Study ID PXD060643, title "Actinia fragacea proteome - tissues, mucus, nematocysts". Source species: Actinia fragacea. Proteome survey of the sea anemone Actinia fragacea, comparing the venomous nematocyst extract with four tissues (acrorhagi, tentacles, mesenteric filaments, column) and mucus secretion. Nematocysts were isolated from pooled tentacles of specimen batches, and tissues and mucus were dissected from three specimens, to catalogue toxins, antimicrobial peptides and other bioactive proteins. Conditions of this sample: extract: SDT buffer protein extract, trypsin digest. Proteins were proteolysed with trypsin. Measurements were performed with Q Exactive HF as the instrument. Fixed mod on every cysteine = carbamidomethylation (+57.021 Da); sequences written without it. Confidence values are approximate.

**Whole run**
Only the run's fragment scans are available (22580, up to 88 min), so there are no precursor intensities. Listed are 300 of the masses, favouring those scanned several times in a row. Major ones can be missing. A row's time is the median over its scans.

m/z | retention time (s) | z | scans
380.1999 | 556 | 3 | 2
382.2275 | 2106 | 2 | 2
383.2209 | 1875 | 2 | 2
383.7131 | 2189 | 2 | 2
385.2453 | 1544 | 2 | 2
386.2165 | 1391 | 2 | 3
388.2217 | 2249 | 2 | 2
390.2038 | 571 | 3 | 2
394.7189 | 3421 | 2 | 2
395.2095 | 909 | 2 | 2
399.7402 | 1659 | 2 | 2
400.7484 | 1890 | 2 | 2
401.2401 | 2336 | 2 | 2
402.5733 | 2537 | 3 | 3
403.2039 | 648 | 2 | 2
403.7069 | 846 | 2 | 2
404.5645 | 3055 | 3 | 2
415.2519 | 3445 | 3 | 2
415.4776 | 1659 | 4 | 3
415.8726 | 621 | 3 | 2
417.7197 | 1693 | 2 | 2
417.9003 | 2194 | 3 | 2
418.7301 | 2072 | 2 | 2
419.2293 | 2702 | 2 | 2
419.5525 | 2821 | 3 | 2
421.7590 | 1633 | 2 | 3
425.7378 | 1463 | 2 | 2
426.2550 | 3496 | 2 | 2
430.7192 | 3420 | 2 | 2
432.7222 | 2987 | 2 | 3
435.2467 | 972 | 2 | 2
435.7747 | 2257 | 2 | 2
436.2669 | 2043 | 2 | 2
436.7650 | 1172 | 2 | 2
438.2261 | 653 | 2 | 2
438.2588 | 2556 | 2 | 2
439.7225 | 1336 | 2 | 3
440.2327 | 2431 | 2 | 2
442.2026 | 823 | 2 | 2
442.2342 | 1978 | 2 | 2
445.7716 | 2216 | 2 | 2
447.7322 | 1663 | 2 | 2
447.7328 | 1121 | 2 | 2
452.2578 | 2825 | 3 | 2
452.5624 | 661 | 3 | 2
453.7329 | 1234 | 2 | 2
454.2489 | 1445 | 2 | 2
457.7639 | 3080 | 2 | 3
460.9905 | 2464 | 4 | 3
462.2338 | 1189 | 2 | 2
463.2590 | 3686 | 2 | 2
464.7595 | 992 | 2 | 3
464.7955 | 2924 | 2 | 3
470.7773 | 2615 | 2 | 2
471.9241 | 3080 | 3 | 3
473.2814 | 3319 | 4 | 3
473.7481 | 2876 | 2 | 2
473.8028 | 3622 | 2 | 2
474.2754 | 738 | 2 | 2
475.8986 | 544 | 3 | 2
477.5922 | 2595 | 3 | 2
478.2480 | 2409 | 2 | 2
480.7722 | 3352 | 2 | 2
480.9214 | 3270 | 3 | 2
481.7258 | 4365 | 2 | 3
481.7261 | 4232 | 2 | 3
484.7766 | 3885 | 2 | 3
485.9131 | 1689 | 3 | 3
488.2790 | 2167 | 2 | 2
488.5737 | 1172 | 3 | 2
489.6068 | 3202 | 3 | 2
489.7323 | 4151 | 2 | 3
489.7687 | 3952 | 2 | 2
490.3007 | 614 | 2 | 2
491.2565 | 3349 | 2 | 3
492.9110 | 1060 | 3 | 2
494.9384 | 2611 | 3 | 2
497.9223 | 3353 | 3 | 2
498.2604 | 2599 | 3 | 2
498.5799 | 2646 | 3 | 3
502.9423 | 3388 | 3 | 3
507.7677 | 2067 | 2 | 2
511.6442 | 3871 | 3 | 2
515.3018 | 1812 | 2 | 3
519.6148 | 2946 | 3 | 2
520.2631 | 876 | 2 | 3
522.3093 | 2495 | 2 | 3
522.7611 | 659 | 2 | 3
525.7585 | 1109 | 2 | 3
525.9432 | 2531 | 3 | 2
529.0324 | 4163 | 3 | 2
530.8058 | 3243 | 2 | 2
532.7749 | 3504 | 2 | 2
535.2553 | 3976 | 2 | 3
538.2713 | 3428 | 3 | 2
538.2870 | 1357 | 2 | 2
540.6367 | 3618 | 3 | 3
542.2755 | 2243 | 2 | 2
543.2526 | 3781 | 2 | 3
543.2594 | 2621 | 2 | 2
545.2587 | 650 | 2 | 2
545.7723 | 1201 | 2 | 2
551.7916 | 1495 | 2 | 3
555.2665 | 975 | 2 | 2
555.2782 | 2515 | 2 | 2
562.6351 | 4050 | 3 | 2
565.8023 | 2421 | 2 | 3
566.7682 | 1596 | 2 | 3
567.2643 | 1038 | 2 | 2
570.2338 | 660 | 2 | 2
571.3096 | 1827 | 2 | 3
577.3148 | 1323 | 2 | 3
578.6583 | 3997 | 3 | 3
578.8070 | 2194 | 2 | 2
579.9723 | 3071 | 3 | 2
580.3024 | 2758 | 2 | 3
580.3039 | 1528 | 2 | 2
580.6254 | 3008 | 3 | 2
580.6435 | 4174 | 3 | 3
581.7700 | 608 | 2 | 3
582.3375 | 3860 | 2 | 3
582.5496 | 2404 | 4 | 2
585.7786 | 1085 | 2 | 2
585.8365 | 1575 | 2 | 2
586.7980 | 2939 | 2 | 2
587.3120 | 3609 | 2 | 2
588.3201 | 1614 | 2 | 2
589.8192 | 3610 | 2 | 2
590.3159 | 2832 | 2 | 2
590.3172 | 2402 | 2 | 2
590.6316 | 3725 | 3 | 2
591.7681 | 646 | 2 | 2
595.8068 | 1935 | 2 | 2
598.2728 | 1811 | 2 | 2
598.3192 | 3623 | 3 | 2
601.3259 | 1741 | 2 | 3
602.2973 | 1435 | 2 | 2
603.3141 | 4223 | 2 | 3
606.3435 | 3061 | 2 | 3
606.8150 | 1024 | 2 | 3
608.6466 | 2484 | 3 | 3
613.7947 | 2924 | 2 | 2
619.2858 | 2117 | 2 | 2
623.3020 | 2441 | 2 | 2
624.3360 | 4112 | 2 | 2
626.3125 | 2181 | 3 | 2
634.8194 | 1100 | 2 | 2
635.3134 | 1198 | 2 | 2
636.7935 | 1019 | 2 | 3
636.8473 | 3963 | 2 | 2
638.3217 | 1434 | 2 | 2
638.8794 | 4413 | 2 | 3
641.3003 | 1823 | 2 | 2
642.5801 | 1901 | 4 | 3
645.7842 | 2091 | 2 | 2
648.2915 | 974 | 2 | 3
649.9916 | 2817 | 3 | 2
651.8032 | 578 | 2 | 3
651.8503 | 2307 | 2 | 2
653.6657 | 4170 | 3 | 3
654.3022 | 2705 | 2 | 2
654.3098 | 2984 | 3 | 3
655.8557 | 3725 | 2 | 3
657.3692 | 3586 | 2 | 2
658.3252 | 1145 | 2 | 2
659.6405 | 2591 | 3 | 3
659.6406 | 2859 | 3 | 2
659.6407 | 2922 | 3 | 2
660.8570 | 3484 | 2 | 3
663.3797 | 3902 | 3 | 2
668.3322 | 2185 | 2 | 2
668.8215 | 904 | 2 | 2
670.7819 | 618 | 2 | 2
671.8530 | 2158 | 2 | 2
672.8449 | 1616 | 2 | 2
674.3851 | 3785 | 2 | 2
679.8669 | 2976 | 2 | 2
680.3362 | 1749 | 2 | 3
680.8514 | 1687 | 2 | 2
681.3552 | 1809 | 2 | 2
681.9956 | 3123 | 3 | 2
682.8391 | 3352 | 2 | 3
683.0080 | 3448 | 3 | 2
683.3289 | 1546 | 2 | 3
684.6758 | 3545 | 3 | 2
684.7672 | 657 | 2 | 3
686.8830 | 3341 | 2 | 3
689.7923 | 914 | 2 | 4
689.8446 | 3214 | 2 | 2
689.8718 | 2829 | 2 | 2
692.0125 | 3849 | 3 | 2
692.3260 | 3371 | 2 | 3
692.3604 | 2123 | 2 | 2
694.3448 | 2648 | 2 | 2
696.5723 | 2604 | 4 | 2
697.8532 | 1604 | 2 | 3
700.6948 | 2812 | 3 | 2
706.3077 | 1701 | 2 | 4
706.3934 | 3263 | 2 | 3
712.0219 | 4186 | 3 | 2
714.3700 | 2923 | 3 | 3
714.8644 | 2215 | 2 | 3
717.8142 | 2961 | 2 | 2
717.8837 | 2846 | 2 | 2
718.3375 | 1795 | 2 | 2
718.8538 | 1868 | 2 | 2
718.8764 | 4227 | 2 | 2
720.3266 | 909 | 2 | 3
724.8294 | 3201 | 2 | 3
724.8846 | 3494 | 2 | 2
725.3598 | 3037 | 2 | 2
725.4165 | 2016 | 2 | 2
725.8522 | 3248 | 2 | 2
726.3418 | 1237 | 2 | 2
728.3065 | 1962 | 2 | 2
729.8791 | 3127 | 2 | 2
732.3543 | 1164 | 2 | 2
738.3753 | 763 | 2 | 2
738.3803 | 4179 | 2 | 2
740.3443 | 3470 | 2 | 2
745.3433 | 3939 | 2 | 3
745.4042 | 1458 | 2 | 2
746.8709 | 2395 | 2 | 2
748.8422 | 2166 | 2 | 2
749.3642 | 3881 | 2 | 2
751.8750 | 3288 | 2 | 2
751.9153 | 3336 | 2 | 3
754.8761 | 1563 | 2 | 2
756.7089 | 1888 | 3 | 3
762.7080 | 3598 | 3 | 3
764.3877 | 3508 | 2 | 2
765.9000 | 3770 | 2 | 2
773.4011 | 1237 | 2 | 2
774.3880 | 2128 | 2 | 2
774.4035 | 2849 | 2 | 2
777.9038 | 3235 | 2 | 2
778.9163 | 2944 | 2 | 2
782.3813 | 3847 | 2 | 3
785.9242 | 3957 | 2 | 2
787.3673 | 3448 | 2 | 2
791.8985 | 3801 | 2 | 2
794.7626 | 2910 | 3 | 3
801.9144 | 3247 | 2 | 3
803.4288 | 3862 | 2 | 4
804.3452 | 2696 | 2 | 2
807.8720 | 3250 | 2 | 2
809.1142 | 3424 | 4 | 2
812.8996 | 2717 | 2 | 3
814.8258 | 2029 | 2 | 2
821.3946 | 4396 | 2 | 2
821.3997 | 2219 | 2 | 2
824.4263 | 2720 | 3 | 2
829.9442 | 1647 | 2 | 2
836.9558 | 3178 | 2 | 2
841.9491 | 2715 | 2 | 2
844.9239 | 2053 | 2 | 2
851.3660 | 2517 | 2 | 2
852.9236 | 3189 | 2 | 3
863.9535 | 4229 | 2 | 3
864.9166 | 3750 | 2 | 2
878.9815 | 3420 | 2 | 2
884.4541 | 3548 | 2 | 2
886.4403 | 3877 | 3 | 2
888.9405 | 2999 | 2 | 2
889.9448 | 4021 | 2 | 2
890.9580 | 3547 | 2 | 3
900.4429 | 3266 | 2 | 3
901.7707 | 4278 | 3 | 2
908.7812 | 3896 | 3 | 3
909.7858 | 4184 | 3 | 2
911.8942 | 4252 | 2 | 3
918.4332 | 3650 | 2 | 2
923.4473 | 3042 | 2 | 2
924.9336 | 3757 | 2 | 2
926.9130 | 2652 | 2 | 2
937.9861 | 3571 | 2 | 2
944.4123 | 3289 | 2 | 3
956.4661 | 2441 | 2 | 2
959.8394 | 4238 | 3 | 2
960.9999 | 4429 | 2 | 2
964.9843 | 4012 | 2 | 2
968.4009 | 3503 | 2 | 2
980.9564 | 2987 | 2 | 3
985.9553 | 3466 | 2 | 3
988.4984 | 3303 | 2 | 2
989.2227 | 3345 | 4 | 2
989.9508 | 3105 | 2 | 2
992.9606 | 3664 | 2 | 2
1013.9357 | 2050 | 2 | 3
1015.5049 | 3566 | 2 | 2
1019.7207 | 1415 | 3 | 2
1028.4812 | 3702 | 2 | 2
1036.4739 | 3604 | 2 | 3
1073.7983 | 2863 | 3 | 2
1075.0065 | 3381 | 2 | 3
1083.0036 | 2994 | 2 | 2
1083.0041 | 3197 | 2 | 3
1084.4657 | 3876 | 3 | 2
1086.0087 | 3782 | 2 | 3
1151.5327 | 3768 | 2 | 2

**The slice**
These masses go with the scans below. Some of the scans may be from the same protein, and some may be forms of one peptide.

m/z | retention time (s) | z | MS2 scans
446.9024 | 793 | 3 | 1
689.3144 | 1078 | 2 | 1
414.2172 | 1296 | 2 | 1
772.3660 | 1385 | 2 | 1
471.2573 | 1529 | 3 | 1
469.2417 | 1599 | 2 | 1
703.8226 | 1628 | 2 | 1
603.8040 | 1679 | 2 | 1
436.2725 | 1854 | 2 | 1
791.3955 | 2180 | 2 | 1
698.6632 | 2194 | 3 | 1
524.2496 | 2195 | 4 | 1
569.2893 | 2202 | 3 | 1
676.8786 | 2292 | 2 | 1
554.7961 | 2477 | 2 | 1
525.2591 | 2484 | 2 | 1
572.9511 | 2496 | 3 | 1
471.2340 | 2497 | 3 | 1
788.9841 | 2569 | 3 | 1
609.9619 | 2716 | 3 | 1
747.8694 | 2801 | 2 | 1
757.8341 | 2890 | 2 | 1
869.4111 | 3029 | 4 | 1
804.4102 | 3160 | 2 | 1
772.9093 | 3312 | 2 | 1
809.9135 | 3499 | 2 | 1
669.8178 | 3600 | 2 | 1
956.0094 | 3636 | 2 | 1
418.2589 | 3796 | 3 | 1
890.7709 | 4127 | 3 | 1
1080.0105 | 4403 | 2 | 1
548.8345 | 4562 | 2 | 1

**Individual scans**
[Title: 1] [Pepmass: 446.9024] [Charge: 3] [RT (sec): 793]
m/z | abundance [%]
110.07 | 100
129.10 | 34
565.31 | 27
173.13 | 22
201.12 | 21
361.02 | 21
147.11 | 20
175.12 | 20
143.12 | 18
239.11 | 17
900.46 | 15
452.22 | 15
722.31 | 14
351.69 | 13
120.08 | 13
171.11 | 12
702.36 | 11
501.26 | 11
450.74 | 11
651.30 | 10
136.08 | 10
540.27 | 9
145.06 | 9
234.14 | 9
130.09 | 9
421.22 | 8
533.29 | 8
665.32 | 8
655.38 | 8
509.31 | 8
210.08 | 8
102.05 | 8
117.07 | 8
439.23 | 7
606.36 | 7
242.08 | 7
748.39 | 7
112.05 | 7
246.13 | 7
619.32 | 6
Suggested sequence: HTVTPTHINYR (prob. 99%)
From: S-methyl-5'-thioadenosine phosphorylase (LOC116299159, A0A6P8I522, Actinia tenebrosa)
Labelled peaks: 175.12 [y1], 452.22 [y3], 565.31 [y4], 702.36 [y5], 351.69 [y5(2+)], 900.46 [y7], 450.74 [y7(2+)], 239.11 [b2], 439.23 [b4], 501.26 [b9(2+)], 421.22 [b4-H2O], 619.32 [b6-H2O], 173.13 [int TV-CO], 201.12 [int TV], 110.07 [immonium H], 136.08 [immonium Y]

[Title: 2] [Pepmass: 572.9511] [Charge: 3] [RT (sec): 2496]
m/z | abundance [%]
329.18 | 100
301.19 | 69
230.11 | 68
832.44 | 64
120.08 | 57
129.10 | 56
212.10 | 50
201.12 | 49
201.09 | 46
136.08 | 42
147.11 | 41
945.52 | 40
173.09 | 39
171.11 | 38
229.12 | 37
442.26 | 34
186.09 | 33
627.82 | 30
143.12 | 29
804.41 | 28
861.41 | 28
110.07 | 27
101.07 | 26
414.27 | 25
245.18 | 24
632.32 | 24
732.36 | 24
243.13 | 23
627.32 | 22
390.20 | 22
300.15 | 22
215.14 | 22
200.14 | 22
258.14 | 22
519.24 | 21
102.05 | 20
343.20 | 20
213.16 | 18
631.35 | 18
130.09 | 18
Suggested sequence: NQQVDSLQTAIENEK (prob. 90%)
From: ATP synthase subunit b (LOC116289909, A0A6P8HAR8, Actinia tenebrosa)
Labelled peaks: 147.11 [y1], 390.20 [y3], 519.24 [y4], 632.32 [y5], 804.41 [y7], 129.10 [y1-H2O], 130.09 [y1-NH3], 258.14 [y2-H2O], 101.07 [immonium Q], 102.05 [immonium E]

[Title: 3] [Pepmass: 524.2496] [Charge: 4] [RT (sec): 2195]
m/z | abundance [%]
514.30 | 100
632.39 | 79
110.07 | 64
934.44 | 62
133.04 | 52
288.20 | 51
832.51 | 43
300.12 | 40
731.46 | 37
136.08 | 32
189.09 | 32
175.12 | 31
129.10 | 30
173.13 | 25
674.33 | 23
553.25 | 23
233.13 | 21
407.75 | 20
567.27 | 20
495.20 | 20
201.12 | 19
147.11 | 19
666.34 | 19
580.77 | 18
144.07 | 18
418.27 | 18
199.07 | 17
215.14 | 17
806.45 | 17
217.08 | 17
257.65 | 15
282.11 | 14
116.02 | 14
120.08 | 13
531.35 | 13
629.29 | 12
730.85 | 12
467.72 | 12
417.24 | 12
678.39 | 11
Suggested sequence: VGVCHIPMHEPYCPELR (prob. 99%)
From: S-methyl-5'-thioadenosine phosphorylase (LOC116299159, A0A6P8I522, Actinia tenebrosa)
Labelled peaks: 175.12 [y1], 288.20 [y2], 417.24 [y3], 514.30 [y4], 257.65 [y4(2+)], 674.33 [y5], 934.44 [y7], 467.72 [y7(2+)], 553.25 [b5], 666.34 [b6], 580.77 [b10(2+)], 629.29 [b11(2+)], 129.10 [a2], 495.20 [int PMHE], 110.07 [immonium H], 133.04 [immonium C(cam)], 136.08 [immonium Y]

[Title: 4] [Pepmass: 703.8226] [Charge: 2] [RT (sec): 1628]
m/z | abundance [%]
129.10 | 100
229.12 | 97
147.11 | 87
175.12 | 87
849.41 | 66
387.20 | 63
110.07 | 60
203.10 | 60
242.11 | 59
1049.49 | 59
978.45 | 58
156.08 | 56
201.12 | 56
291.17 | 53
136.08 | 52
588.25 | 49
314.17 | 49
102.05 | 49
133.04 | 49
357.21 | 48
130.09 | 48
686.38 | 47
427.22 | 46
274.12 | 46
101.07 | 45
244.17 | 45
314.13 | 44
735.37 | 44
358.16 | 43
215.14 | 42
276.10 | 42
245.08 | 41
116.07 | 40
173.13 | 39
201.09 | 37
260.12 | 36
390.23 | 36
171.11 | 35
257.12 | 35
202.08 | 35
Suggested sequence: LDEAENSGDMVVK (prob. 90%)
From: Succinate--CoA ligase [ADP-forming] subunit beta, mitochondrial (LOC116286396, A0A6P8GWZ0, Actinia tenebrosa)
Labelled peaks: 147.11 [y1], 735.37 [y7], 849.41 [y8], 978.45 [y9], 1049.49 [y10], 229.12 [b2], 358.16 [b3], 129.10 [y1-H2O], 130.09 [y1-NH3], 201.12 [a2], 102.05 [immonium E]

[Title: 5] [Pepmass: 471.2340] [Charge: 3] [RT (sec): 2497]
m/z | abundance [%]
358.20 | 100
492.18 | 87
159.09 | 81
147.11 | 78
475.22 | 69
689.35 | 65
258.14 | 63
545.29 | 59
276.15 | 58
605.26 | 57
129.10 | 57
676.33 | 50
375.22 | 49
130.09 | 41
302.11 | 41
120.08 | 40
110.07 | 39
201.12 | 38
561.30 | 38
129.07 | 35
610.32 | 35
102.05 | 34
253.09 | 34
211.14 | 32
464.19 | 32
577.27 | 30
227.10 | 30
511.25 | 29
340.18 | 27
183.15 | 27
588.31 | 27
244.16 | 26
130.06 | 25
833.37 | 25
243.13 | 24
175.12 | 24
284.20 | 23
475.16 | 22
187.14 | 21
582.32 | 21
Suggested sequence: EQDHIIDWVEK (prob. 99%)
From: ATP synthase subunit b (LOC116289909, A0A6P8HAR8, Actinia tenebrosa)
Labelled peaks: 147.11 [y1], 276.15 [y2], 375.22 [y3], 561.30 [y4], 676.33 [y5], 129.10 [y1-H2O], 130.09 [y1-NH3], 258.14 [y2-H2O], 358.20 [y3-NH3], 492.18 [b4-H2O], 605.26 [b5-H2O], 833.37 [b7-H2O], 102.05 [a1], 253.09 [int DH], 302.11 [int DW], 110.07 [immonium H], 159.09 [immonium W]

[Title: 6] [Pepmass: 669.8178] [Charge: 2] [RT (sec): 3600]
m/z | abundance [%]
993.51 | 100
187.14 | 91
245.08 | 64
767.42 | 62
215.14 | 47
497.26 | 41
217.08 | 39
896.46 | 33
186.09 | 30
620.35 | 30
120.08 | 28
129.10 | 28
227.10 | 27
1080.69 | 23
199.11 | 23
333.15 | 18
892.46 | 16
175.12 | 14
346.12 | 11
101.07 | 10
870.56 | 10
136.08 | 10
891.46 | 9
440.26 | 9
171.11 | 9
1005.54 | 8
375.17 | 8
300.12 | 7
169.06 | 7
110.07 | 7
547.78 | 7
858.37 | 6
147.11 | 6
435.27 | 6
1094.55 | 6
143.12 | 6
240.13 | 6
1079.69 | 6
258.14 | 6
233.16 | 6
Suggested sequence: DETPEFGQFLR (prob. 99%)
From: ATP synthase subunit b (LOC116289909, A0A6P8HAR8, Actinia tenebrosa)
Labelled peaks: 175.12 [y1], 435.27 [y3], 620.35 [y5], 767.42 [y6], 896.46 [y7], 993.51 [y8], 497.26 [y8(2+)], 1094.55 [y9], 547.78 [y9(2+)], 245.08 [b2], 346.12 [b3], 217.08 [a2], 171.11 [int TP-CO], 186.09 [int GQ], 199.11 [int TP], 227.10 [int PE], 333.15 [int FGQ], 101.07 [immonium Q], 120.08 [immonium F]

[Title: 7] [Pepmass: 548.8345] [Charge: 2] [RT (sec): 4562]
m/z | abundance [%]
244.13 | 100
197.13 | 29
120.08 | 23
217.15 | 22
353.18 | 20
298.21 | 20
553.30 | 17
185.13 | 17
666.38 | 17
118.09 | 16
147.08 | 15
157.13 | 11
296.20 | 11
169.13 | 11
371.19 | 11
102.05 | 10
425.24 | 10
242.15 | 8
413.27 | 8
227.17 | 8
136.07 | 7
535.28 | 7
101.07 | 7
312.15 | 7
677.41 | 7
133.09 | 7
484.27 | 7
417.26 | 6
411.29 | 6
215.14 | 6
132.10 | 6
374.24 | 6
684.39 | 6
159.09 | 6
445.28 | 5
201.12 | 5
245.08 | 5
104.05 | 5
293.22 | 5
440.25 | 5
Suggested sequence: ELQLSIPVVV (prob. 99%)
From: Succinate--CoA ligase [ADP-forming] subunit beta, mitochondrial (LOC116286396, A0A6P8GWZ0, Actinia tenebrosa)
Labelled peaks: 118.09 [y1], 217.15 [y2], 413.27 [y4], 371.19 [b3], 484.27 [b4], 684.39 [b6], 298.21 [y3-H2O], 353.18 [b3-H2O], 553.30 [b5-H2O], 666.38 [b6-H2O], 102.05 [a1], 215.14 [a2], 296.20 [int PVV], 101.07 [immonium Q]

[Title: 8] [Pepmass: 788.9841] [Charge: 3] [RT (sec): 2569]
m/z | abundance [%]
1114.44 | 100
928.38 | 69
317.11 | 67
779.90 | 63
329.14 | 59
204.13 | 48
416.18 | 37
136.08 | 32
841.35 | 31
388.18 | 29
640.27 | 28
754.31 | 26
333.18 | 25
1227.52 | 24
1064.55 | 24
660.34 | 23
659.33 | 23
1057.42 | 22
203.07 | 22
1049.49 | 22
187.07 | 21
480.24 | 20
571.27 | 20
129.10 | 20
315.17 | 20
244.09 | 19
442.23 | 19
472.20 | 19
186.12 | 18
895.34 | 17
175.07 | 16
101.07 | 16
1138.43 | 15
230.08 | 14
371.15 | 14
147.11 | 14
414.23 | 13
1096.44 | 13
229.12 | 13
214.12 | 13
Suggested sequence: no reliable match

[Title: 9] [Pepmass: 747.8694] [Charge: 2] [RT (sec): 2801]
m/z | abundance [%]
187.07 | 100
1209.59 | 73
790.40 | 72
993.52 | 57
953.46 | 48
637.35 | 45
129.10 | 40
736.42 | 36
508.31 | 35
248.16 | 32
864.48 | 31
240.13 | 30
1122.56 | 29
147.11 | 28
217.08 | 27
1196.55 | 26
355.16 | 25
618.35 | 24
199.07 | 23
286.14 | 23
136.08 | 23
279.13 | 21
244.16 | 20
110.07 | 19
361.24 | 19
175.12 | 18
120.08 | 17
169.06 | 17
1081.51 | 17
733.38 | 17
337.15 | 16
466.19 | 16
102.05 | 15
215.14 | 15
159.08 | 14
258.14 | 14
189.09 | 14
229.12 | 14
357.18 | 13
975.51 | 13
Suggested sequence: EGVSEEQVEFLTK (prob. 99%)
From: Uncharacterized protein LOC116289999 (LOC116289999, A0A6P8HJQ9, Actinia tenebrosa)
Labelled peaks: 147.11 [y1], 248.16 [y2], 361.24 [y3], 508.31 [y4], 637.35 [y5], 736.42 [y6], 864.48 [y7], 993.52 [y8], 1122.56 [y9], 1209.59 [y10], 187.07 [b2], 286.14 [b3], 129.10 [y1-H2O], 975.51 [y8-H2O], 169.06 [b2-H2O], 355.16 [b4-H2O], 102.05 [a1], 159.08 [a2], 258.14 [a3], 189.09 [int SE-CO], 199.07 [int SE-H2O], 215.14 [int LT], 217.08 [int SE], 229.12 [int VE], 357.18 [int EQV], 120.08 [immonium F]

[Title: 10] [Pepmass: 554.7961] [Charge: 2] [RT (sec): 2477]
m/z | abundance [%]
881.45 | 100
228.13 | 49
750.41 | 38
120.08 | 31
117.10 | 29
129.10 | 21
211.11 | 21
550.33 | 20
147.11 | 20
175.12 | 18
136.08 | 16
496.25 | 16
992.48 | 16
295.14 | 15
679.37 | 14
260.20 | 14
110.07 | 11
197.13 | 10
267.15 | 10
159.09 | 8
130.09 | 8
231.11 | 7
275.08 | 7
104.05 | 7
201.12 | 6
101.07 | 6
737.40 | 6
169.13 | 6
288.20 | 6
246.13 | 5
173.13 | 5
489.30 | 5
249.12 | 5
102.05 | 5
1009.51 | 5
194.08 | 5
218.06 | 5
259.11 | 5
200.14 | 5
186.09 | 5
Suggested sequence: VQMAEYVLR (prob. 99%)
From: Uncharacterized protein LOC116289999 (LOC116289999, A0A6P8HJQ9, Actinia tenebrosa)
Labelled peaks: 175.12 [y1], 288.20 [y2], 550.33 [y4], 679.37 [y5], 750.41 [y6], 881.45 [y7], 1009.51 [y8], 228.13 [b2], 992.48 [y8-NH3], 496.25 [y8-H2O(2+)], 211.11 [b2-NH3], 200.14 [a2], 101.07 [immonium Q], 102.05 [immonium E], 104.05 [immonium M], 136.08 [immonium Y]

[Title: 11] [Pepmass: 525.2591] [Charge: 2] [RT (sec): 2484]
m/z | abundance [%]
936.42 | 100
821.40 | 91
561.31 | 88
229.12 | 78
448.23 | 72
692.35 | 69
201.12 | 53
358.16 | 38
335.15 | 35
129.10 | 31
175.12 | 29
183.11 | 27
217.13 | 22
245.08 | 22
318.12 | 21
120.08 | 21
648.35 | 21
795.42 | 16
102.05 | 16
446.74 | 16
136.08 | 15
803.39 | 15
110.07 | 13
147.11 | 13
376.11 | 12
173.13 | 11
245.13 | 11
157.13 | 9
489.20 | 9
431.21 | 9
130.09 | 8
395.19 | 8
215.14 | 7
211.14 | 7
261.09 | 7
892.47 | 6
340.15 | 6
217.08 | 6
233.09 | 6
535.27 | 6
Suggested sequence: LDEMLLCR (prob. 99%)
From: ATP synthase subunit b (LOC116289909, A0A6P8HAR8, Actinia tenebrosa)
Labelled peaks: 175.12 [y1], 335.15 [y2], 448.23 [y3], 561.31 [y4], 692.35 [y5], 821.40 [y6], 936.42 [y7], 229.12 [b2], 358.16 [b3], 489.20 [b4], 318.12 [y2-NH3], 431.21 [y3-NH3], 803.39 [y6-H2O], 340.15 [b3-H2O], 201.12 [a2], 217.08 [int DE-CO], 233.09 [int EM-CO], 245.08 [int DE], 261.09 [int EM], 376.11 [int DEM], 102.05 [immonium E]

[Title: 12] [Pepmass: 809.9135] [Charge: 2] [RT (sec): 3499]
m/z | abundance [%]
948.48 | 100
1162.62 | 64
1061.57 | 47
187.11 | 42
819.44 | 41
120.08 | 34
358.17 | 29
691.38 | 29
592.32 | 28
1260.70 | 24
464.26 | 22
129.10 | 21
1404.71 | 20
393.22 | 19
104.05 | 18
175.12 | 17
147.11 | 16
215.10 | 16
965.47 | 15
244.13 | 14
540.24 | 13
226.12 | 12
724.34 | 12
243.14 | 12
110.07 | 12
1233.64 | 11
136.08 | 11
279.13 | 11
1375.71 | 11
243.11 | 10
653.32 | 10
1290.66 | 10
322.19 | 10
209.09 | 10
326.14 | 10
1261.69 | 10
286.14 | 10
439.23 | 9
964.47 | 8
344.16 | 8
Suggested sequence: DVGGGATIEQVQAAFR (prob. 99%)
From: Succinate--CoA ligase [ADP-forming] subunit beta, mitochondrial (LOC116286396, A0A6P8GWZ0, Actinia tenebrosa)
Labelled peaks: 175.12 [y1], 322.19 [y2], 393.22 [y3], 464.26 [y4], 592.32 [y5], 691.38 [y6], 819.44 [y7], 948.48 [y8], 1061.57 [y9], 1162.62 [y10], 1233.64 [y11], 1290.66 [y12], 1404.71 [y14], 215.10 [b2], 540.24 [b7-H2O], 653.32 [b8-H2O], 187.11 [a2], 244.13 [a3], 243.11 [int GGGA], 120.08 [immonium F]

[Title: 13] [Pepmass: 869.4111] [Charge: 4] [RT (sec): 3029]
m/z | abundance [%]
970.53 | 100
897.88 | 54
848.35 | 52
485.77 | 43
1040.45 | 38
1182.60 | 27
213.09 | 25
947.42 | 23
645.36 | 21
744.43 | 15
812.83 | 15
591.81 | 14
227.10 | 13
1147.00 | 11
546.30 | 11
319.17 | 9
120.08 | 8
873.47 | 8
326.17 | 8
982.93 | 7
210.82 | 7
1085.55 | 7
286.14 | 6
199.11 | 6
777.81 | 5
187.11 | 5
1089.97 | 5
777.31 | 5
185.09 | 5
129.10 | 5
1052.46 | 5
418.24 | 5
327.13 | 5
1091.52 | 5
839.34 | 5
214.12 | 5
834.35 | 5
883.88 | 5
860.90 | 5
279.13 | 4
Suggested sequence: FNDGDTISHDAHDQAAVVADVNPDPEVVQVGSR (prob. 99%)
From: Uncharacterized protein LOC116303199 (LOC116303199, A0A6P8IQL5, Actinia tenebrosa)
Labelled peaks: 319.17 [y3], 418.24 [y4], 546.30 [y5], 645.36 [y6], 744.43 [y7], 873.47 [y8], 970.53 [y9], 485.77 [y9(2+)], 1085.55 [y10], 1182.60 [y11], 591.81 [y11(2+)], 777.31 [b14(2+)], 812.83 [b15(2+)], 848.35 [b16(2+)], 897.88 [b17(2+)], 947.42 [b18(2+)], 982.93 [b19(2+)], 1040.45 [b20(2+)], 1089.97 [b21(2+)], 1147.00 [b22(2+)], 839.34 [b16-H2O(2+)], 185.09 [int PD-CO], 199.11 [int PE-CO], 213.09 [int PD], 214.12 [int VN], 227.10 [int PE], 286.14 [int VAD], 326.17 [int PEV], 327.13 [int NPD], 120.08 [immonium F], 777.81 [b14(2+)+i]

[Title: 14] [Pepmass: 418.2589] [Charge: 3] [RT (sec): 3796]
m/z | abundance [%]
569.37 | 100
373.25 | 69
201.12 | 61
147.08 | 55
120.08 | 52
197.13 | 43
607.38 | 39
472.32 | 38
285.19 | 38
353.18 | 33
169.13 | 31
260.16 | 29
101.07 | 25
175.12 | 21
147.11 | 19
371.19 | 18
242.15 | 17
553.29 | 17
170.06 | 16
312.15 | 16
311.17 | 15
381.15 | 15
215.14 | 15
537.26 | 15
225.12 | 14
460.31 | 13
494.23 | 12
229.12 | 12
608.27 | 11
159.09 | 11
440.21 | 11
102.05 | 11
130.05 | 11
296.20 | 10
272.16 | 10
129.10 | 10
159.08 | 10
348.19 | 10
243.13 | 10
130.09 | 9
Against scan 7, the neutral mass is about 156.10 Da heavier. Shared peaks include that scan's b3. Moved by the same mass: that scan's y2 to 373.25 (y3 here), y4 to 569.37 (y5 here).
Suggested sequence: ELQLSIPVVVR (prob. 99%)
From: Succinate--CoA ligase [ADP-forming] subunit beta, mitochondrial (LOC116286396, A0A6P8GWZ0, Actinia tenebrosa)
Labelled peaks: 175.12 [y1], 373.25 [y3], 472.32 [y4], 569.37 [y5], 285.19 [y5(2+)], 243.13 [b2], 371.19 [b3], 225.12 [b2-H2O], 353.18 [b3-H2O], 553.29 [b5-H2O], 102.05 [a1], 215.14 [a2], 296.20 [int PVV], 101.07 [immonium Q]

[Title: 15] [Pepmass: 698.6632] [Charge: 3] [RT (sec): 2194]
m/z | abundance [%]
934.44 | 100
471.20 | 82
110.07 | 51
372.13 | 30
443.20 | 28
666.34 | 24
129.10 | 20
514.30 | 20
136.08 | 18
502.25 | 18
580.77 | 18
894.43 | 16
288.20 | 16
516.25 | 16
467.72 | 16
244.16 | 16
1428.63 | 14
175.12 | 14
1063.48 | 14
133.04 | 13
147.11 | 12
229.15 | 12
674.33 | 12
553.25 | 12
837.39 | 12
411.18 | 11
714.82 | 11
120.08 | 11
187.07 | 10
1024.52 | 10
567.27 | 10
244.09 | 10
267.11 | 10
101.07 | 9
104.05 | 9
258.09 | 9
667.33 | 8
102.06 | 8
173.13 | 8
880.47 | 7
The same neutral mass as scan 3, at another charge and at about the same time. Recurring here: scan 3's b6, b10(2+), y1, y2, y4, y5, y7 and y7(2+).
Suggested sequence: VGVCHIPMHEPYCPELR (prob. 99%)
From: S-methyl-5'-thioadenosine phosphorylase (LOC116299159, A0A6P8I522, Actinia tenebrosa)
Labelled peaks: 175.12 [y1], 288.20 [y2], 514.30 [y4], 674.33 [y5], 837.39 [y6], 934.44 [y7], 467.72 [y7(2+)], 1063.48 [y8], 1428.63 [y11], 714.82 [y11(2+)], 553.25 [b5], 666.34 [b6], 894.43 [b8], 516.25 [b9(2+)], 580.77 [b10(2+)], 129.10 [a2], 258.09 [int CP], 267.11 [int HE], 411.18 [int CHI], 102.06 [immonium E], 104.05 [immonium M], 110.07 [immonium H], 133.04 [immonium C(cam)], 136.08 [immonium Y]

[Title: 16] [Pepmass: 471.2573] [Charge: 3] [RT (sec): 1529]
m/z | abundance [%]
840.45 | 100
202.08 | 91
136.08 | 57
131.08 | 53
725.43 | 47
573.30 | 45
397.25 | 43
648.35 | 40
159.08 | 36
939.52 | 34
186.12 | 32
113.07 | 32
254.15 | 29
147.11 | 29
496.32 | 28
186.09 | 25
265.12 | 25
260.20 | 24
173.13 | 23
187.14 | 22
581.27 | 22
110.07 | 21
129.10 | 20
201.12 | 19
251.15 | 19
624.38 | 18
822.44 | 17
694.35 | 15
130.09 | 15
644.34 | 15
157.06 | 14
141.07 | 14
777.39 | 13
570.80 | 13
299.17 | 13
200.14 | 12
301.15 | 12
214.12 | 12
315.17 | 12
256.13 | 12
Suggested sequence: GTISNVDTQVHIK (prob. 99%)
From: Uncharacterized protein LOC116303199 (LOC116303199, A0A6P8IQL5, Actinia tenebrosa)
Labelled peaks: 147.11 [y1], 260.20 [y2], 397.25 [y3], 496.32 [y4], 624.38 [y5], 725.43 [y6], 840.45 [y7], 939.52 [y8], 570.80 [y10(2+)], 159.08 [b2], 129.10 [y1-H2O], 130.09 [y1-NH3], 822.44 [y7-H2O], 141.07 [b2-H2O], 254.15 [b3-H2O], 131.08 [a2], 173.13 [int IS-CO], 186.12 [int NV-CO], 201.12 [int IS], 202.08 [int SN], 214.12 [int NV], 251.15 [int HI], 301.15 [int SNV], 315.17 [int ISN], 110.07 [immonium H]

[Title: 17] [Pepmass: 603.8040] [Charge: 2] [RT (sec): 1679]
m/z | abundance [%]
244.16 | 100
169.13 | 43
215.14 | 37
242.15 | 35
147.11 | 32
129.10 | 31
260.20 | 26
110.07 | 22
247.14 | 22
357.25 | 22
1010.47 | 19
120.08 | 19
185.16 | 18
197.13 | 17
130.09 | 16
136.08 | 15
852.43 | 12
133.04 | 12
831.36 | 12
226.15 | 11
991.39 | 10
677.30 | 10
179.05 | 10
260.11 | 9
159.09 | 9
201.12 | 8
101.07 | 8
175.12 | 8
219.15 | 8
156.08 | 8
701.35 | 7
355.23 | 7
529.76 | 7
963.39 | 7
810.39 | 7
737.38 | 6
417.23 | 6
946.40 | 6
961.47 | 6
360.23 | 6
Suggested sequence: FPSHFTNDLK selected as M+1 (prob. 90%)
From: cAMP-dependent protein kinase (LOC116293512, A0A6P8HVZ2, Actinia tenebrosa)
Labelled peaks: 147.11 [y1], 260.20 [y2], 737.38 [y6], 961.47 [y8], 529.76 [y9(2+)], 946.40 [b8], 129.10 [y1-H2O], 130.09 [y1-NH3], 110.07 [immonium H], 120.08 [immonium F]

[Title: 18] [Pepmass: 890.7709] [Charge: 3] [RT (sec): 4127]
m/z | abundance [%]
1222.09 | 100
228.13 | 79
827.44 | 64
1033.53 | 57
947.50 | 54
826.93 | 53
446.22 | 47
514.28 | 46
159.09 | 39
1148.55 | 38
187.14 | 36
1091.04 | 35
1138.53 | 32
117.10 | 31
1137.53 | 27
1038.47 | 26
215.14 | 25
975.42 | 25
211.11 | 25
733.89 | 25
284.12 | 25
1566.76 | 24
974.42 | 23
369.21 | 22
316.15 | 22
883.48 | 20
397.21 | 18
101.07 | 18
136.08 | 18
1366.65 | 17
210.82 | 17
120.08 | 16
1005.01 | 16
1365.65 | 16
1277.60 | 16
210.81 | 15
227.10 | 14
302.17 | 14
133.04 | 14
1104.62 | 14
Suggested sequence: VQFDDGDQIWCNLNEVRPVPLR (prob. 90%)
From: Uncharacterized protein LOC116303199 (LOC116303199, A0A6P8IQL5, Actinia tenebrosa)
Labelled peaks: 733.89 [y12(2+)], 826.93 [y13(2+)], 883.48 [y14(2+)], 947.50 [y15(2+)], 1005.01 [y16(2+)], 1033.53 [y17(2+)], 1091.04 [y18(2+)], 1148.55 [y19(2+)], 1222.09 [y20(2+)], 228.13 [b2], 1277.60 [y21-NH3(2+)], 211.11 [b2-NH3], 101.07 [immonium Q], 120.08 [immonium F], 133.04 [immonium C(cam)], 159.09 [immonium W], 827.44 [y13(2+)+i]

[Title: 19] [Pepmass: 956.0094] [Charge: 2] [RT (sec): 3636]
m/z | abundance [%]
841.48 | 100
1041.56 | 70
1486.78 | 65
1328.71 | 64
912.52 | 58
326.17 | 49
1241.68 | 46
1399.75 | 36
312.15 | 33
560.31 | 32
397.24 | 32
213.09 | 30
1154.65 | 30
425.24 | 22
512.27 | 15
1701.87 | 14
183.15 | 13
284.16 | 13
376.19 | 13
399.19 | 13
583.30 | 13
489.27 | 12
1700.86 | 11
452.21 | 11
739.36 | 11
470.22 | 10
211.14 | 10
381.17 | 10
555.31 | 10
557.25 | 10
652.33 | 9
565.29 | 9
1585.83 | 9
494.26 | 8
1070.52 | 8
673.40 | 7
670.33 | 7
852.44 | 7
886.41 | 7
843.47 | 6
Suggested sequence: LPDVSASSLEAPAIAINSR (prob. 99%)
From: Uncharacterized protein LOC116303199 (LOC116303199, A0A6P8IQL5, Actinia tenebrosa)
Labelled peaks: 376.19 [y3], 489.27 [y4], 560.31 [y5], 673.40 [y6], 841.48 [y8], 912.52 [y9], 1041.56 [y10], 1154.65 [y11], 1241.68 [y12], 1328.71 [y13], 1399.75 [y14], 1486.78 [y15], 1585.83 [y16], 1700.86 [y17], 211.14 [b2], 326.17 [b3], 425.24 [b4], 512.27 [b5], 583.30 [b6], 670.33 [b7], 1070.52 [b11], 494.26 [b5-H2O], 565.29 [b6-H2O], 652.33 [b7-H2O], 739.36 [b8-H2O], 852.44 [b9-H2O], 183.15 [a2], 397.24 [a4], 555.31 [a6], 213.09 [int PD], 312.15 [int PDV], 399.19 [int PDVS], 470.22 [int PDVSA], 557.25 [int PDVSAS], 1701.87 [y17+i]

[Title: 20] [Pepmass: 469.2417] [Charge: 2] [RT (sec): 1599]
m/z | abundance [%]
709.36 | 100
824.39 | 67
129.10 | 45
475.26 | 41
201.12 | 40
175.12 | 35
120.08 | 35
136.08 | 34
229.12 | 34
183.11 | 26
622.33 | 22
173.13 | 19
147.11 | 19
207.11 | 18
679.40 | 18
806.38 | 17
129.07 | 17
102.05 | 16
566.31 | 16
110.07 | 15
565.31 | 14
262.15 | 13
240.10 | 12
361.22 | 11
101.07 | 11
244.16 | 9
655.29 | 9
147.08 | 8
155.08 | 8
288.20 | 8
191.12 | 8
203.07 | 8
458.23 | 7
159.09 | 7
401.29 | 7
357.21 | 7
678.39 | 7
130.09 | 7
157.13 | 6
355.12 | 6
Suggested sequence: LDSFNVSR (prob. 99%)
From: ATP synthase subunit b (LOC116289909, A0A6P8HAR8, Actinia tenebrosa)
Labelled peaks: 175.12 [y1], 262.15 [y2], 361.22 [y3], 475.26 [y4], 622.33 [y5], 709.36 [y6], 824.39 [y7], 229.12 [b2], 458.23 [y4-NH3], 806.38 [y7-H2O], 201.12 [a2], 203.07 [int DS], 120.08 [immonium F]

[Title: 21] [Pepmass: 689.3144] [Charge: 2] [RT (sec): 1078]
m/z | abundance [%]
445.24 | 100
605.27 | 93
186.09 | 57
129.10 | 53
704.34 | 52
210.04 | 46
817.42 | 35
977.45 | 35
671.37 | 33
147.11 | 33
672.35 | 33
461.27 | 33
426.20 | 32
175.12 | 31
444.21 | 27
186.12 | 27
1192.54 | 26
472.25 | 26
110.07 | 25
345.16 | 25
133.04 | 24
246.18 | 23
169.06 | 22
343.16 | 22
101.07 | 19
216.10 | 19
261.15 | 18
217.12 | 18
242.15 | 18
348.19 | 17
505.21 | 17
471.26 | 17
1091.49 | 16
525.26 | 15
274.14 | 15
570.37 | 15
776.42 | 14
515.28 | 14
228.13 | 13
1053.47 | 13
Suggested sequence: GQTNCLVCPSNK (prob. 99%)
From: Sushi, von Willebrand factor type A, EGF and pentraxin domain-containing protein 1-like (LOC116290653, A0A6P8HLT5, Actinia tenebrosa)
Labelled peaks: 147.11 [y1], 261.15 [y2], 348.19 [y3], 445.24 [y4], 605.27 [y5], 704.34 [y6], 817.42 [y7], 977.45 [y8], 1091.49 [y9], 1192.54 [y10], 186.09 [b2], 129.10 [y1-H2O], 169.06 [b2-NH3], 216.10 [int TN], 101.07 [immonium Q], 133.04 [immonium C(cam)]

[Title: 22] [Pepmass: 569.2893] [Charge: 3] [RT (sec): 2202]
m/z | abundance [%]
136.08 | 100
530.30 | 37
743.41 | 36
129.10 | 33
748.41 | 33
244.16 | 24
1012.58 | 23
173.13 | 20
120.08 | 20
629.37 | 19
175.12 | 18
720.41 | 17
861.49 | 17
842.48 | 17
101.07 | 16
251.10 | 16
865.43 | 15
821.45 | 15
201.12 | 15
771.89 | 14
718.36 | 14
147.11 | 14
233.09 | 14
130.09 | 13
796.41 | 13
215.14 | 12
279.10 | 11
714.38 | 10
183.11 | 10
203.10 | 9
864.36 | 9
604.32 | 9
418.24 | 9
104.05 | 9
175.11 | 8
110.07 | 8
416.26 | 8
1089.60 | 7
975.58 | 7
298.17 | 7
Suggested sequence: YDDGDKGLVNVNQLR (prob. 99%)
From: Uncharacterized protein LOC116303199 (LOC116303199, A0A6P8IQL5, Actinia tenebrosa)
Labelled peaks: 175.12 [y1], 416.26 [y3], 530.30 [y4], 629.37 [y5], 743.41 [y6], 842.48 [y7], 1012.58 [y9], 714.38 [y13(2+)], 771.89 [y14(2+)], 279.10 [b2], 864.36 [b8], 251.10 [a2], 101.07 [immonium Q], 136.08 [immonium Y]

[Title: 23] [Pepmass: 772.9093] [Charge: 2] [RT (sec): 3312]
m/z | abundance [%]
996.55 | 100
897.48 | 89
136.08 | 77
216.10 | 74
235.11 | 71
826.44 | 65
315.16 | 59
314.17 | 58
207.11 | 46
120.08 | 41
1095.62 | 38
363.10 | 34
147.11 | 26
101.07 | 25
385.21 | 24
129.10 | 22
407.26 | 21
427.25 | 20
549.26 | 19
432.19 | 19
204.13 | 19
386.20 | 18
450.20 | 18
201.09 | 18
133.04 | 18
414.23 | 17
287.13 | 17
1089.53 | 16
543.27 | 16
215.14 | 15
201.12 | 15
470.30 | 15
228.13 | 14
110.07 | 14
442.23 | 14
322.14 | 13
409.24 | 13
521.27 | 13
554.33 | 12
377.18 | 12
Suggested sequence: not identified

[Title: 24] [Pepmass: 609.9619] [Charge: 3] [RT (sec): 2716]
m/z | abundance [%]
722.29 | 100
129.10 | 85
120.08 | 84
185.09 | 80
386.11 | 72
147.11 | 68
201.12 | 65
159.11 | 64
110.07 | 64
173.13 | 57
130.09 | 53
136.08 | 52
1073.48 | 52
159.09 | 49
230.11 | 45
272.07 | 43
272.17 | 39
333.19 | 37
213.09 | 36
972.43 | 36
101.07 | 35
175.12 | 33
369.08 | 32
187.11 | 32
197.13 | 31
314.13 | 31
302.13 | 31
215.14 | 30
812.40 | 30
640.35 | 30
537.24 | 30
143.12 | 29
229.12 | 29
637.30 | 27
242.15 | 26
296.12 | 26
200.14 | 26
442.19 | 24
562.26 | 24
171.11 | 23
Suggested sequence: DPTQITVTCGDHGLWK (prob. 99%)
From: Sushi, von Willebrand factor type A, EGF and pentraxin domain-containing protein 1-like (LOC116290653, A0A6P8HLT5, Actinia tenebrosa)
Labelled peaks: 147.11 [y1], 333.19 [y2], 640.35 [y5], 812.40 [y7], 972.43 [y8], 537.24 [y9(2+)], 637.30 [y11(2+)], 213.09 [b2], 314.13 [b3], 442.19 [b4], 1073.48 [b10], 129.10 [y1-H2O], 130.09 [y1-NH3], 296.12 [b3-H2O], 185.09 [a2], 101.07 [immonium Q], 110.07 [immonium H], 159.09 [immonium W]

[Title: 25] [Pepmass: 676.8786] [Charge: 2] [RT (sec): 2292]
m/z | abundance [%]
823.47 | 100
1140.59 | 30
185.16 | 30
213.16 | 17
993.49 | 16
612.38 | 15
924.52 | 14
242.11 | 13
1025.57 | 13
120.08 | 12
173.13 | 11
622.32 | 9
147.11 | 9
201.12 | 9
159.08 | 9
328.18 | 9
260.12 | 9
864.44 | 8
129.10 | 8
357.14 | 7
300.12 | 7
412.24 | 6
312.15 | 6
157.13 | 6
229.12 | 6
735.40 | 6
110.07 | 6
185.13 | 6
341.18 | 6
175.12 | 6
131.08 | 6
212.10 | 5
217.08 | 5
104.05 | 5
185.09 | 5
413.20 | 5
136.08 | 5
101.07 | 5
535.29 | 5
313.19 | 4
Suggested sequence: VLDTTPNPGLVAR (prob. 99%)
From: Uncharacterized protein LOC116303199 (LOC116303199, A0A6P8IQL5, Actinia tenebrosa)
Labelled peaks: 175.12 [y1], 612.38 [y6], 823.47 [y8], 412.24 [y8(2+)], 924.52 [y9], 1025.57 [y10], 1140.59 [y11], 213.16 [b2], 328.18 [b3], 185.16 [a2], 201.12 [int LD-CO], 212.10 [int PN], 217.08 [int DT], 229.12 [int LD]

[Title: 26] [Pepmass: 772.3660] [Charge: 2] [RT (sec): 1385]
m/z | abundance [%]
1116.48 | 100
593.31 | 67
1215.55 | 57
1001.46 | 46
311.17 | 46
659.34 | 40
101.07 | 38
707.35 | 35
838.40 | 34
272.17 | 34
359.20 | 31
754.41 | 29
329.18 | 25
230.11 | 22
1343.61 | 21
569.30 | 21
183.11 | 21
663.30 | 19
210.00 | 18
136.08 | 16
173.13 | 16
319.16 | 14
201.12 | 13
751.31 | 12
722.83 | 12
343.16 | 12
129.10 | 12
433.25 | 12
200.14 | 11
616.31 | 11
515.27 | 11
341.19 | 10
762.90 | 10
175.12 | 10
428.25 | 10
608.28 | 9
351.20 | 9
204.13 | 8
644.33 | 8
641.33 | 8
Suggested sequence: VTQVDYMNPHSPR (prob. 99%)
From: Uncharacterized protein LOC116303199 (LOC116303199, A0A6P8IQL5, Actinia tenebrosa)
Labelled peaks: 175.12 [y1], 272.17 [y2], 359.20 [y3], 593.31 [y5], 707.35 [y6], 838.40 [y7], 1001.46 [y8], 1116.48 [y9], 1215.55 [y10], 608.28 [y10(2+)], 1343.61 [y11], 722.83 [y12(2+)], 201.12 [b2], 329.18 [b3], 428.25 [b4], 341.19 [y3-H2O], 663.30 [y11-H2O(2+)], 183.11 [b2-H2O], 311.17 [b3-H2O], 173.13 [a2], 230.11 [int TQ], 343.16 [int QVD], 101.07 [immonium Q], 136.08 [immonium Y]

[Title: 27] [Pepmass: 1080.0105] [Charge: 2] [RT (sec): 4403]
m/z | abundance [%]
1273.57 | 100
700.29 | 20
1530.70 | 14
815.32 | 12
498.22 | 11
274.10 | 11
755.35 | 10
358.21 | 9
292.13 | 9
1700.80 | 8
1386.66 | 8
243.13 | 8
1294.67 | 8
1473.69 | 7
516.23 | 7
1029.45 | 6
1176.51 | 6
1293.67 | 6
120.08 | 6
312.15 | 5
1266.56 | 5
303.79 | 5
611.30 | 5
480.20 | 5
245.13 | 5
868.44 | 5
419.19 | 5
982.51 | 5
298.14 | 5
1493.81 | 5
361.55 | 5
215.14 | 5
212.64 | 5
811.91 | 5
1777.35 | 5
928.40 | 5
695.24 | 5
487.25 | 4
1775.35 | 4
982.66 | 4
Suggested sequence: ELSEGLGSIPFTLDCYTEK (prob. 99%)
From: Uncharacterized protein LOC116289999 (LOC116289999, A0A6P8HJQ9, Actinia tenebrosa)
Labelled peaks: 700.29 [y5], 815.32 [y6], 928.40 [y7], 1029.45 [y8], 1176.51 [y9], 1273.57 [y10], 1386.66 [y11], 1473.69 [y12], 1530.70 [y13], 1700.80 [y15], 243.13 [b2], 516.23 [b5], 312.15 [b3-H2O], 498.22 [b5-H2O], 611.30 [b6-H2O], 755.35 [b8-H2O], 868.44 [b9-H2O], 215.14 [a2], 245.13 [int PF], 274.10 [int SEG], 358.21 [int IPF], 120.08 [immonium F]

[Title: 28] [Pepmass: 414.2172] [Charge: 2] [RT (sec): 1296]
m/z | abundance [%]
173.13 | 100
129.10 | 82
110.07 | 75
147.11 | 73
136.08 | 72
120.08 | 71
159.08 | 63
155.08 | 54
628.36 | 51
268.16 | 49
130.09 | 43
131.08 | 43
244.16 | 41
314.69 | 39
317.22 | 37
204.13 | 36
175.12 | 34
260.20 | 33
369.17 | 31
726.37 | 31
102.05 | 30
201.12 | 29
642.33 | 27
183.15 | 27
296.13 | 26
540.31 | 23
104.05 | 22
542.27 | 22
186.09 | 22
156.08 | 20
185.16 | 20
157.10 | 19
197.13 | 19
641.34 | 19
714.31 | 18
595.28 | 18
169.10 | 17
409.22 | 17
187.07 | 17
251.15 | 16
Suggested sequence: TGETGHLL (prob. 60%)
From: ATP synthase subunit b (LOC116289909, A0A6P8HAR8, Actinia tenebrosa), if the peptide is right
Labelled peaks: 540.31 [y5], 726.37 [y7], 159.08 [b2], 131.08 [a2], 102.05 [immonium E], 110.07 [immonium H]

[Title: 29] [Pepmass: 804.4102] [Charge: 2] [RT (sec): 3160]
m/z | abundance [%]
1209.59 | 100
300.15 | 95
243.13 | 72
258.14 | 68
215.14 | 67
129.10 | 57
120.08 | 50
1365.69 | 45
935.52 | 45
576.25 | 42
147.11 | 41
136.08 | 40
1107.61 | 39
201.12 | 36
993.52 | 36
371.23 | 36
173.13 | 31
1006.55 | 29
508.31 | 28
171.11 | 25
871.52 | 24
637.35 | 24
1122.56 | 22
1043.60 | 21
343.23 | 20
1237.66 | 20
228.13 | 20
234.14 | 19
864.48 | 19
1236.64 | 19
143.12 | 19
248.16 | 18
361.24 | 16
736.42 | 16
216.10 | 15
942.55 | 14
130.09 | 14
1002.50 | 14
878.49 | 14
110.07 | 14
Relative to scan 9, this peptide measures about 113.08 Da heavier. The peaks in common include that scan's y3, y4, y5, y6, y7, y8, y9 and y10. Moved by the same mass: scan 9's b2 to 300.15 (b3 here).
Suggested sequence: IEGVSEEQVEFLTK (prob. 99%)
From: Uncharacterized protein LOC116289999 (LOC116289999, A0A6P8HJQ9, Actinia tenebrosa)
Labelled peaks: 147.11 [y1], 248.16 [y2], 361.24 [y3], 508.31 [y4], 637.35 [y5], 736.42 [y6], 864.48 [y7], 993.52 [y8], 1122.56 [y9], 1209.59 [y10], 1365.69 [y12], 243.13 [b2], 300.15 [b3], 129.10 [y1-H2O], 130.09 [y1-NH3], 343.23 [y3-H2O], 215.14 [a2], 228.13 [int QV], 120.08 [immonium F]

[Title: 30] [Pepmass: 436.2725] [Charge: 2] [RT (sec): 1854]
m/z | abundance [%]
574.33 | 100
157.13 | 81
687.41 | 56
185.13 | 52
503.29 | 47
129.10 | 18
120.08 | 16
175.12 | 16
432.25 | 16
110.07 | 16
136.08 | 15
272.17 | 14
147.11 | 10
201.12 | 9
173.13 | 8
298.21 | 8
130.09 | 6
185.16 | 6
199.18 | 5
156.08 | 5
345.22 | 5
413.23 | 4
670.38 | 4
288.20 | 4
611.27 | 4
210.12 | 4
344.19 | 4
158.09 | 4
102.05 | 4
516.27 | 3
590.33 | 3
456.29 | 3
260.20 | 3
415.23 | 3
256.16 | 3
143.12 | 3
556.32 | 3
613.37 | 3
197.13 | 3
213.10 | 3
Suggested sequence: ALIAASGLR (prob. 99%)
From: Succinate--CoA ligase [ADP-forming] subunit beta, mitochondrial (LOC116286396, A0A6P8GWZ0, Actinia tenebrosa)
Labelled peaks: 175.12 [y1], 288.20 [y2], 345.22 [y3], 432.25 [y4], 503.29 [y5], 574.33 [y6], 687.41 [y7], 185.13 [b2], 298.21 [b3], 158.09 [y1-NH3], 415.23 [y4-NH3], 556.32 [y6-H2O], 670.38 [y7-NH3], 157.13 [a2], 256.16 [int IAA]

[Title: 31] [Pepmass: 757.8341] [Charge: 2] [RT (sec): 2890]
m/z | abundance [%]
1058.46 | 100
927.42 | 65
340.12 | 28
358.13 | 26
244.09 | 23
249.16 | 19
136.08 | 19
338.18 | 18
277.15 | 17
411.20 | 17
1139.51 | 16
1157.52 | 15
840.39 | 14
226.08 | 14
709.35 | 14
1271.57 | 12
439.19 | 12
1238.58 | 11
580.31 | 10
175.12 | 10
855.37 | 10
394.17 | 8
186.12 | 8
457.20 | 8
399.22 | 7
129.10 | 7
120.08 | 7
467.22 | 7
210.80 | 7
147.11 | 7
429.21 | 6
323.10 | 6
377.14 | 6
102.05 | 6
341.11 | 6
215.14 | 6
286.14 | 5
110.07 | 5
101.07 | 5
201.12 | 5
Suggested sequence: ENNVMSMELEYR (prob. 99%)
From: ATP synthase subunit b (LOC116289909, A0A6P8HAR8, Actinia tenebrosa)
Labelled peaks: 175.12 [y1], 338.18 [y2], 467.22 [y3], 580.31 [y4], 709.35 [y5], 840.39 [y6], 927.42 [y7], 1058.46 [y8], 1157.52 [y9], 1271.57 [y10], 244.09 [b2], 358.13 [b3], 457.20 [b4], 1139.51 [y9-H2O], 226.08 [b2-H2O], 340.12 [b3-H2O], 341.11 [b3-NH3], 439.19 [b4-H2O], 102.05 [a1], 429.21 [a4], 136.08 [immonium Y]

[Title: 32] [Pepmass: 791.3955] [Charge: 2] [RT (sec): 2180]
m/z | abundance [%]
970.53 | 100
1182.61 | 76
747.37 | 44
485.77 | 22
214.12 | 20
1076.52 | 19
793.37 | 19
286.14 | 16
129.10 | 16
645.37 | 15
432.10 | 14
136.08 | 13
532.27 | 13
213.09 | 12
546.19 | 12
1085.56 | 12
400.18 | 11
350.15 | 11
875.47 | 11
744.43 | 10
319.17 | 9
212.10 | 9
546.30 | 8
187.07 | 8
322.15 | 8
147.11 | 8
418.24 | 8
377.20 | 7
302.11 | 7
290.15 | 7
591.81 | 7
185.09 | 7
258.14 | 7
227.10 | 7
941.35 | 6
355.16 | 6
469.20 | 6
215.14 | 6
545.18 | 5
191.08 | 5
Relative to scan 13, this peptide measures about 1892.84 Da lighter. Recurring here: that scan's y5, y6, y7, y9, y9(2+), y10, y11 and y11(2+).
Suggested sequence: ADVNPDPEVVQVGSR (prob. 99%)
From: Uncharacterized protein LOC116303199 (LOC116303199, A0A6P8IQL5, Actinia tenebrosa)
Labelled peaks: 319.17 [y3], 418.24 [y4], 546.30 [y5], 645.37 [y6], 744.43 [y7], 970.53 [y9], 485.77 [y9(2+)], 1085.56 [y10], 1182.61 [y11], 591.81 [y11(2+)], 187.07 [b2], 286.14 [b3], 400.18 [b4], 258.14 [a3], 185.09 [int PD-CO], 212.10 [int NP], 213.09 [int PD], 214.12 [int VN], 227.10 [int PE]

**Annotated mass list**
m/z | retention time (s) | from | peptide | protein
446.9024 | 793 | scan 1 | HTVTPTHINYR | S-methyl-5'-thioadenosine phosphorylase (A0A6P8I522)
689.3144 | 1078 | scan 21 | GQTNCLVCPSNK | Sushi, von Willebrand factor type A, EGF and pentraxin domain-containing protein 1-like (A0A6P8HLT5)
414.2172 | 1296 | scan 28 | TGETGHLL (uncertain) | ATP synthase subunit b (A0A6P8HAR8), if the peptide is right
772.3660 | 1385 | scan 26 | VTQVDYMNPHSPR | Uncharacterized protein LOC116303199 (A0A6P8IQL5)
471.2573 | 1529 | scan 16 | GTISNVDTQVHIK | Uncharacterized protein LOC116303199 (A0A6P8IQL5)
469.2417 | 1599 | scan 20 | LDSFNVSR | ATP synthase subunit b (A0A6P8HAR8)
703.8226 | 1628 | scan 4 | LDEAENSGDMVVK | Succinate--CoA ligase [ADP-forming] subunit beta, mitochondrial (A0A6P8GWZ0)
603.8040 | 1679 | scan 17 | FPSHFTNDLK selected as M+1 | cAMP-dependent protein kinase (A0A6P8HVZ2)
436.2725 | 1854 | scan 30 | ALIAASGLR | Succinate--CoA ligase [ADP-forming] subunit beta, mitochondrial (A0A6P8GWZ0)
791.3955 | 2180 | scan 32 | ADVNPDPEVVQVGSR | Uncharacterized protein LOC116303199 (A0A6P8IQL5)
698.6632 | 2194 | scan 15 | VGVCHIPMHEPYCPELR | S-methyl-5'-thioadenosine phosphorylase (A0A6P8I522)
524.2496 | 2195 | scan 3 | VGVCHIPMHEPYCPELR | S-methyl-5'-thioadenosine phosphorylase (A0A6P8I522)
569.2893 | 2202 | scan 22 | YDDGDKGLVNVNQLR | Uncharacterized protein LOC116303199 (A0A6P8IQL5)
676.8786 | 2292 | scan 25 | VLDTTPNPGLVAR | Uncharacterized protein LOC116303199 (A0A6P8IQL5)
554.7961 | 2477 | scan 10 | VQMAEYVLR | Uncharacterized protein LOC116289999 (A0A6P8HJQ9)
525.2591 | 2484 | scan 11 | LDEMLLCR | ATP synthase subunit b (A0A6P8HAR8)
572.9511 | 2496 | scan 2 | NQQVDSLQTAIENEK | ATP synthase subunit b (A0A6P8HAR8)
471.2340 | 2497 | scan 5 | EQDHIIDWVEK | ATP synthase subunit b (A0A6P8HAR8)
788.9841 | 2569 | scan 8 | unknown | -
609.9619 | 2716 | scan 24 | DPTQITVTCGDHGLWK | Sushi, von Willebrand factor type A, EGF and pentraxin domain-containing protein 1-like (A0A6P8HLT5)
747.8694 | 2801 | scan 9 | EGVSEEQVEFLTK | Uncharacterized protein LOC116289999 (A0A6P8HJQ9)
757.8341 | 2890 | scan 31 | ENNVMSMELEYR | ATP synthase subunit b (A0A6P8HAR8)
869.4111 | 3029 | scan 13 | FNDGDTISHDAHDQAAVVADVNPDPEVVQVGSR | Uncharacterized protein LOC116303199 (A0A6P8IQL5)
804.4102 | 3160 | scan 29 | IEGVSEEQVEFLTK | Uncharacterized protein LOC116289999 (A0A6P8HJQ9)
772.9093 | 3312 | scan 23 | unknown | -
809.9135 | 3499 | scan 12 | DVGGGATIEQVQAAFR | Succinate--CoA ligase [ADP-forming] subunit beta, mitochondrial (A0A6P8GWZ0)
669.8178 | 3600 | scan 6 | DETPEFGQFLR | ATP synthase subunit b (A0A6P8HAR8)
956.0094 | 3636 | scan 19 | LPDVSASSLEAPAIAINSR | Uncharacterized protein LOC116303199 (A0A6P8IQL5)
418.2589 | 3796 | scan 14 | ELQLSIPVVVR | Succinate--CoA ligase [ADP-forming] subunit beta, mitochondrial (A0A6P8GWZ0)
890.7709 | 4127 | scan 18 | VQFDDGDQIWCNLNEVRPVPLR | Uncharacterized protein LOC116303199 (A0A6P8IQL5)
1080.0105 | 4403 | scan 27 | ELSEGLGSIPFTLDCYTEK | Uncharacterized protein LOC116289999 (A0A6P8HJQ9)
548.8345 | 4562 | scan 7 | ELQLSIPVVV | Succinate--CoA ligase [ADP-forming] subunit beta, mitochondrial (A0A6P8GWZ0)

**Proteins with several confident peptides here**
- Scans 1, 3 and 15: 2 peptides of S-methyl-5'-thioadenosine phosphorylase (LOC116299159, A0A6P8I522, Actinia tenebrosa). These scans cover residues 61-71 and 129-145 of its 279 residues.
- Scans 2, 5, 6, 11, 20 and 31: 6 peptides of ATP synthase subunit b (LOC116289909, A0A6P8HAR8, Actinia tenebrosa). These scans cover residues 42-52, 123-145, 147-154, 163-174 and 202-212 of its 241 residues. Scan 28 may belong here too.
- Scans 4, 7, 12, 14 and 30: 5 peptides of Succinate--CoA ligase [ADP-forming] subunit beta, mitochondrial (LOC116286396, A0A6P8GWZ0, Actinia tenebrosa). These scans cover residues 78-90, 339-354, 389-399 and 410-418 of its 455 residues.
- Scans 9, 10, 27 and 29: 4 peptides of Uncharacterized protein LOC116289999 (LOC116289999, A0A6P8HJQ9, Actinia tenebrosa). These scans cover residues 114-141 and 227-240 of its 287 residues.
- Scans 13, 16, 18, 19, 22, 25, 26 and 32: 8 peptides of Uncharacterized protein LOC116303199 (LOC116303199, A0A6P8IQL5, Actinia tenebrosa). These scans cover residues 68-113, 162-180, 254-266, 269-290, 458-470 and 506-520 of its 734 residues.
- Scans 21 and 24: 2 peptides of Sushi, von Willebrand factor type A, EGF and pentraxin domain-containing protein 1-like (LOC116290653, A0A6P8HLT5, Actinia tenebrosa). These scans cover residues 313-328 and 731-742 of its 870 residues.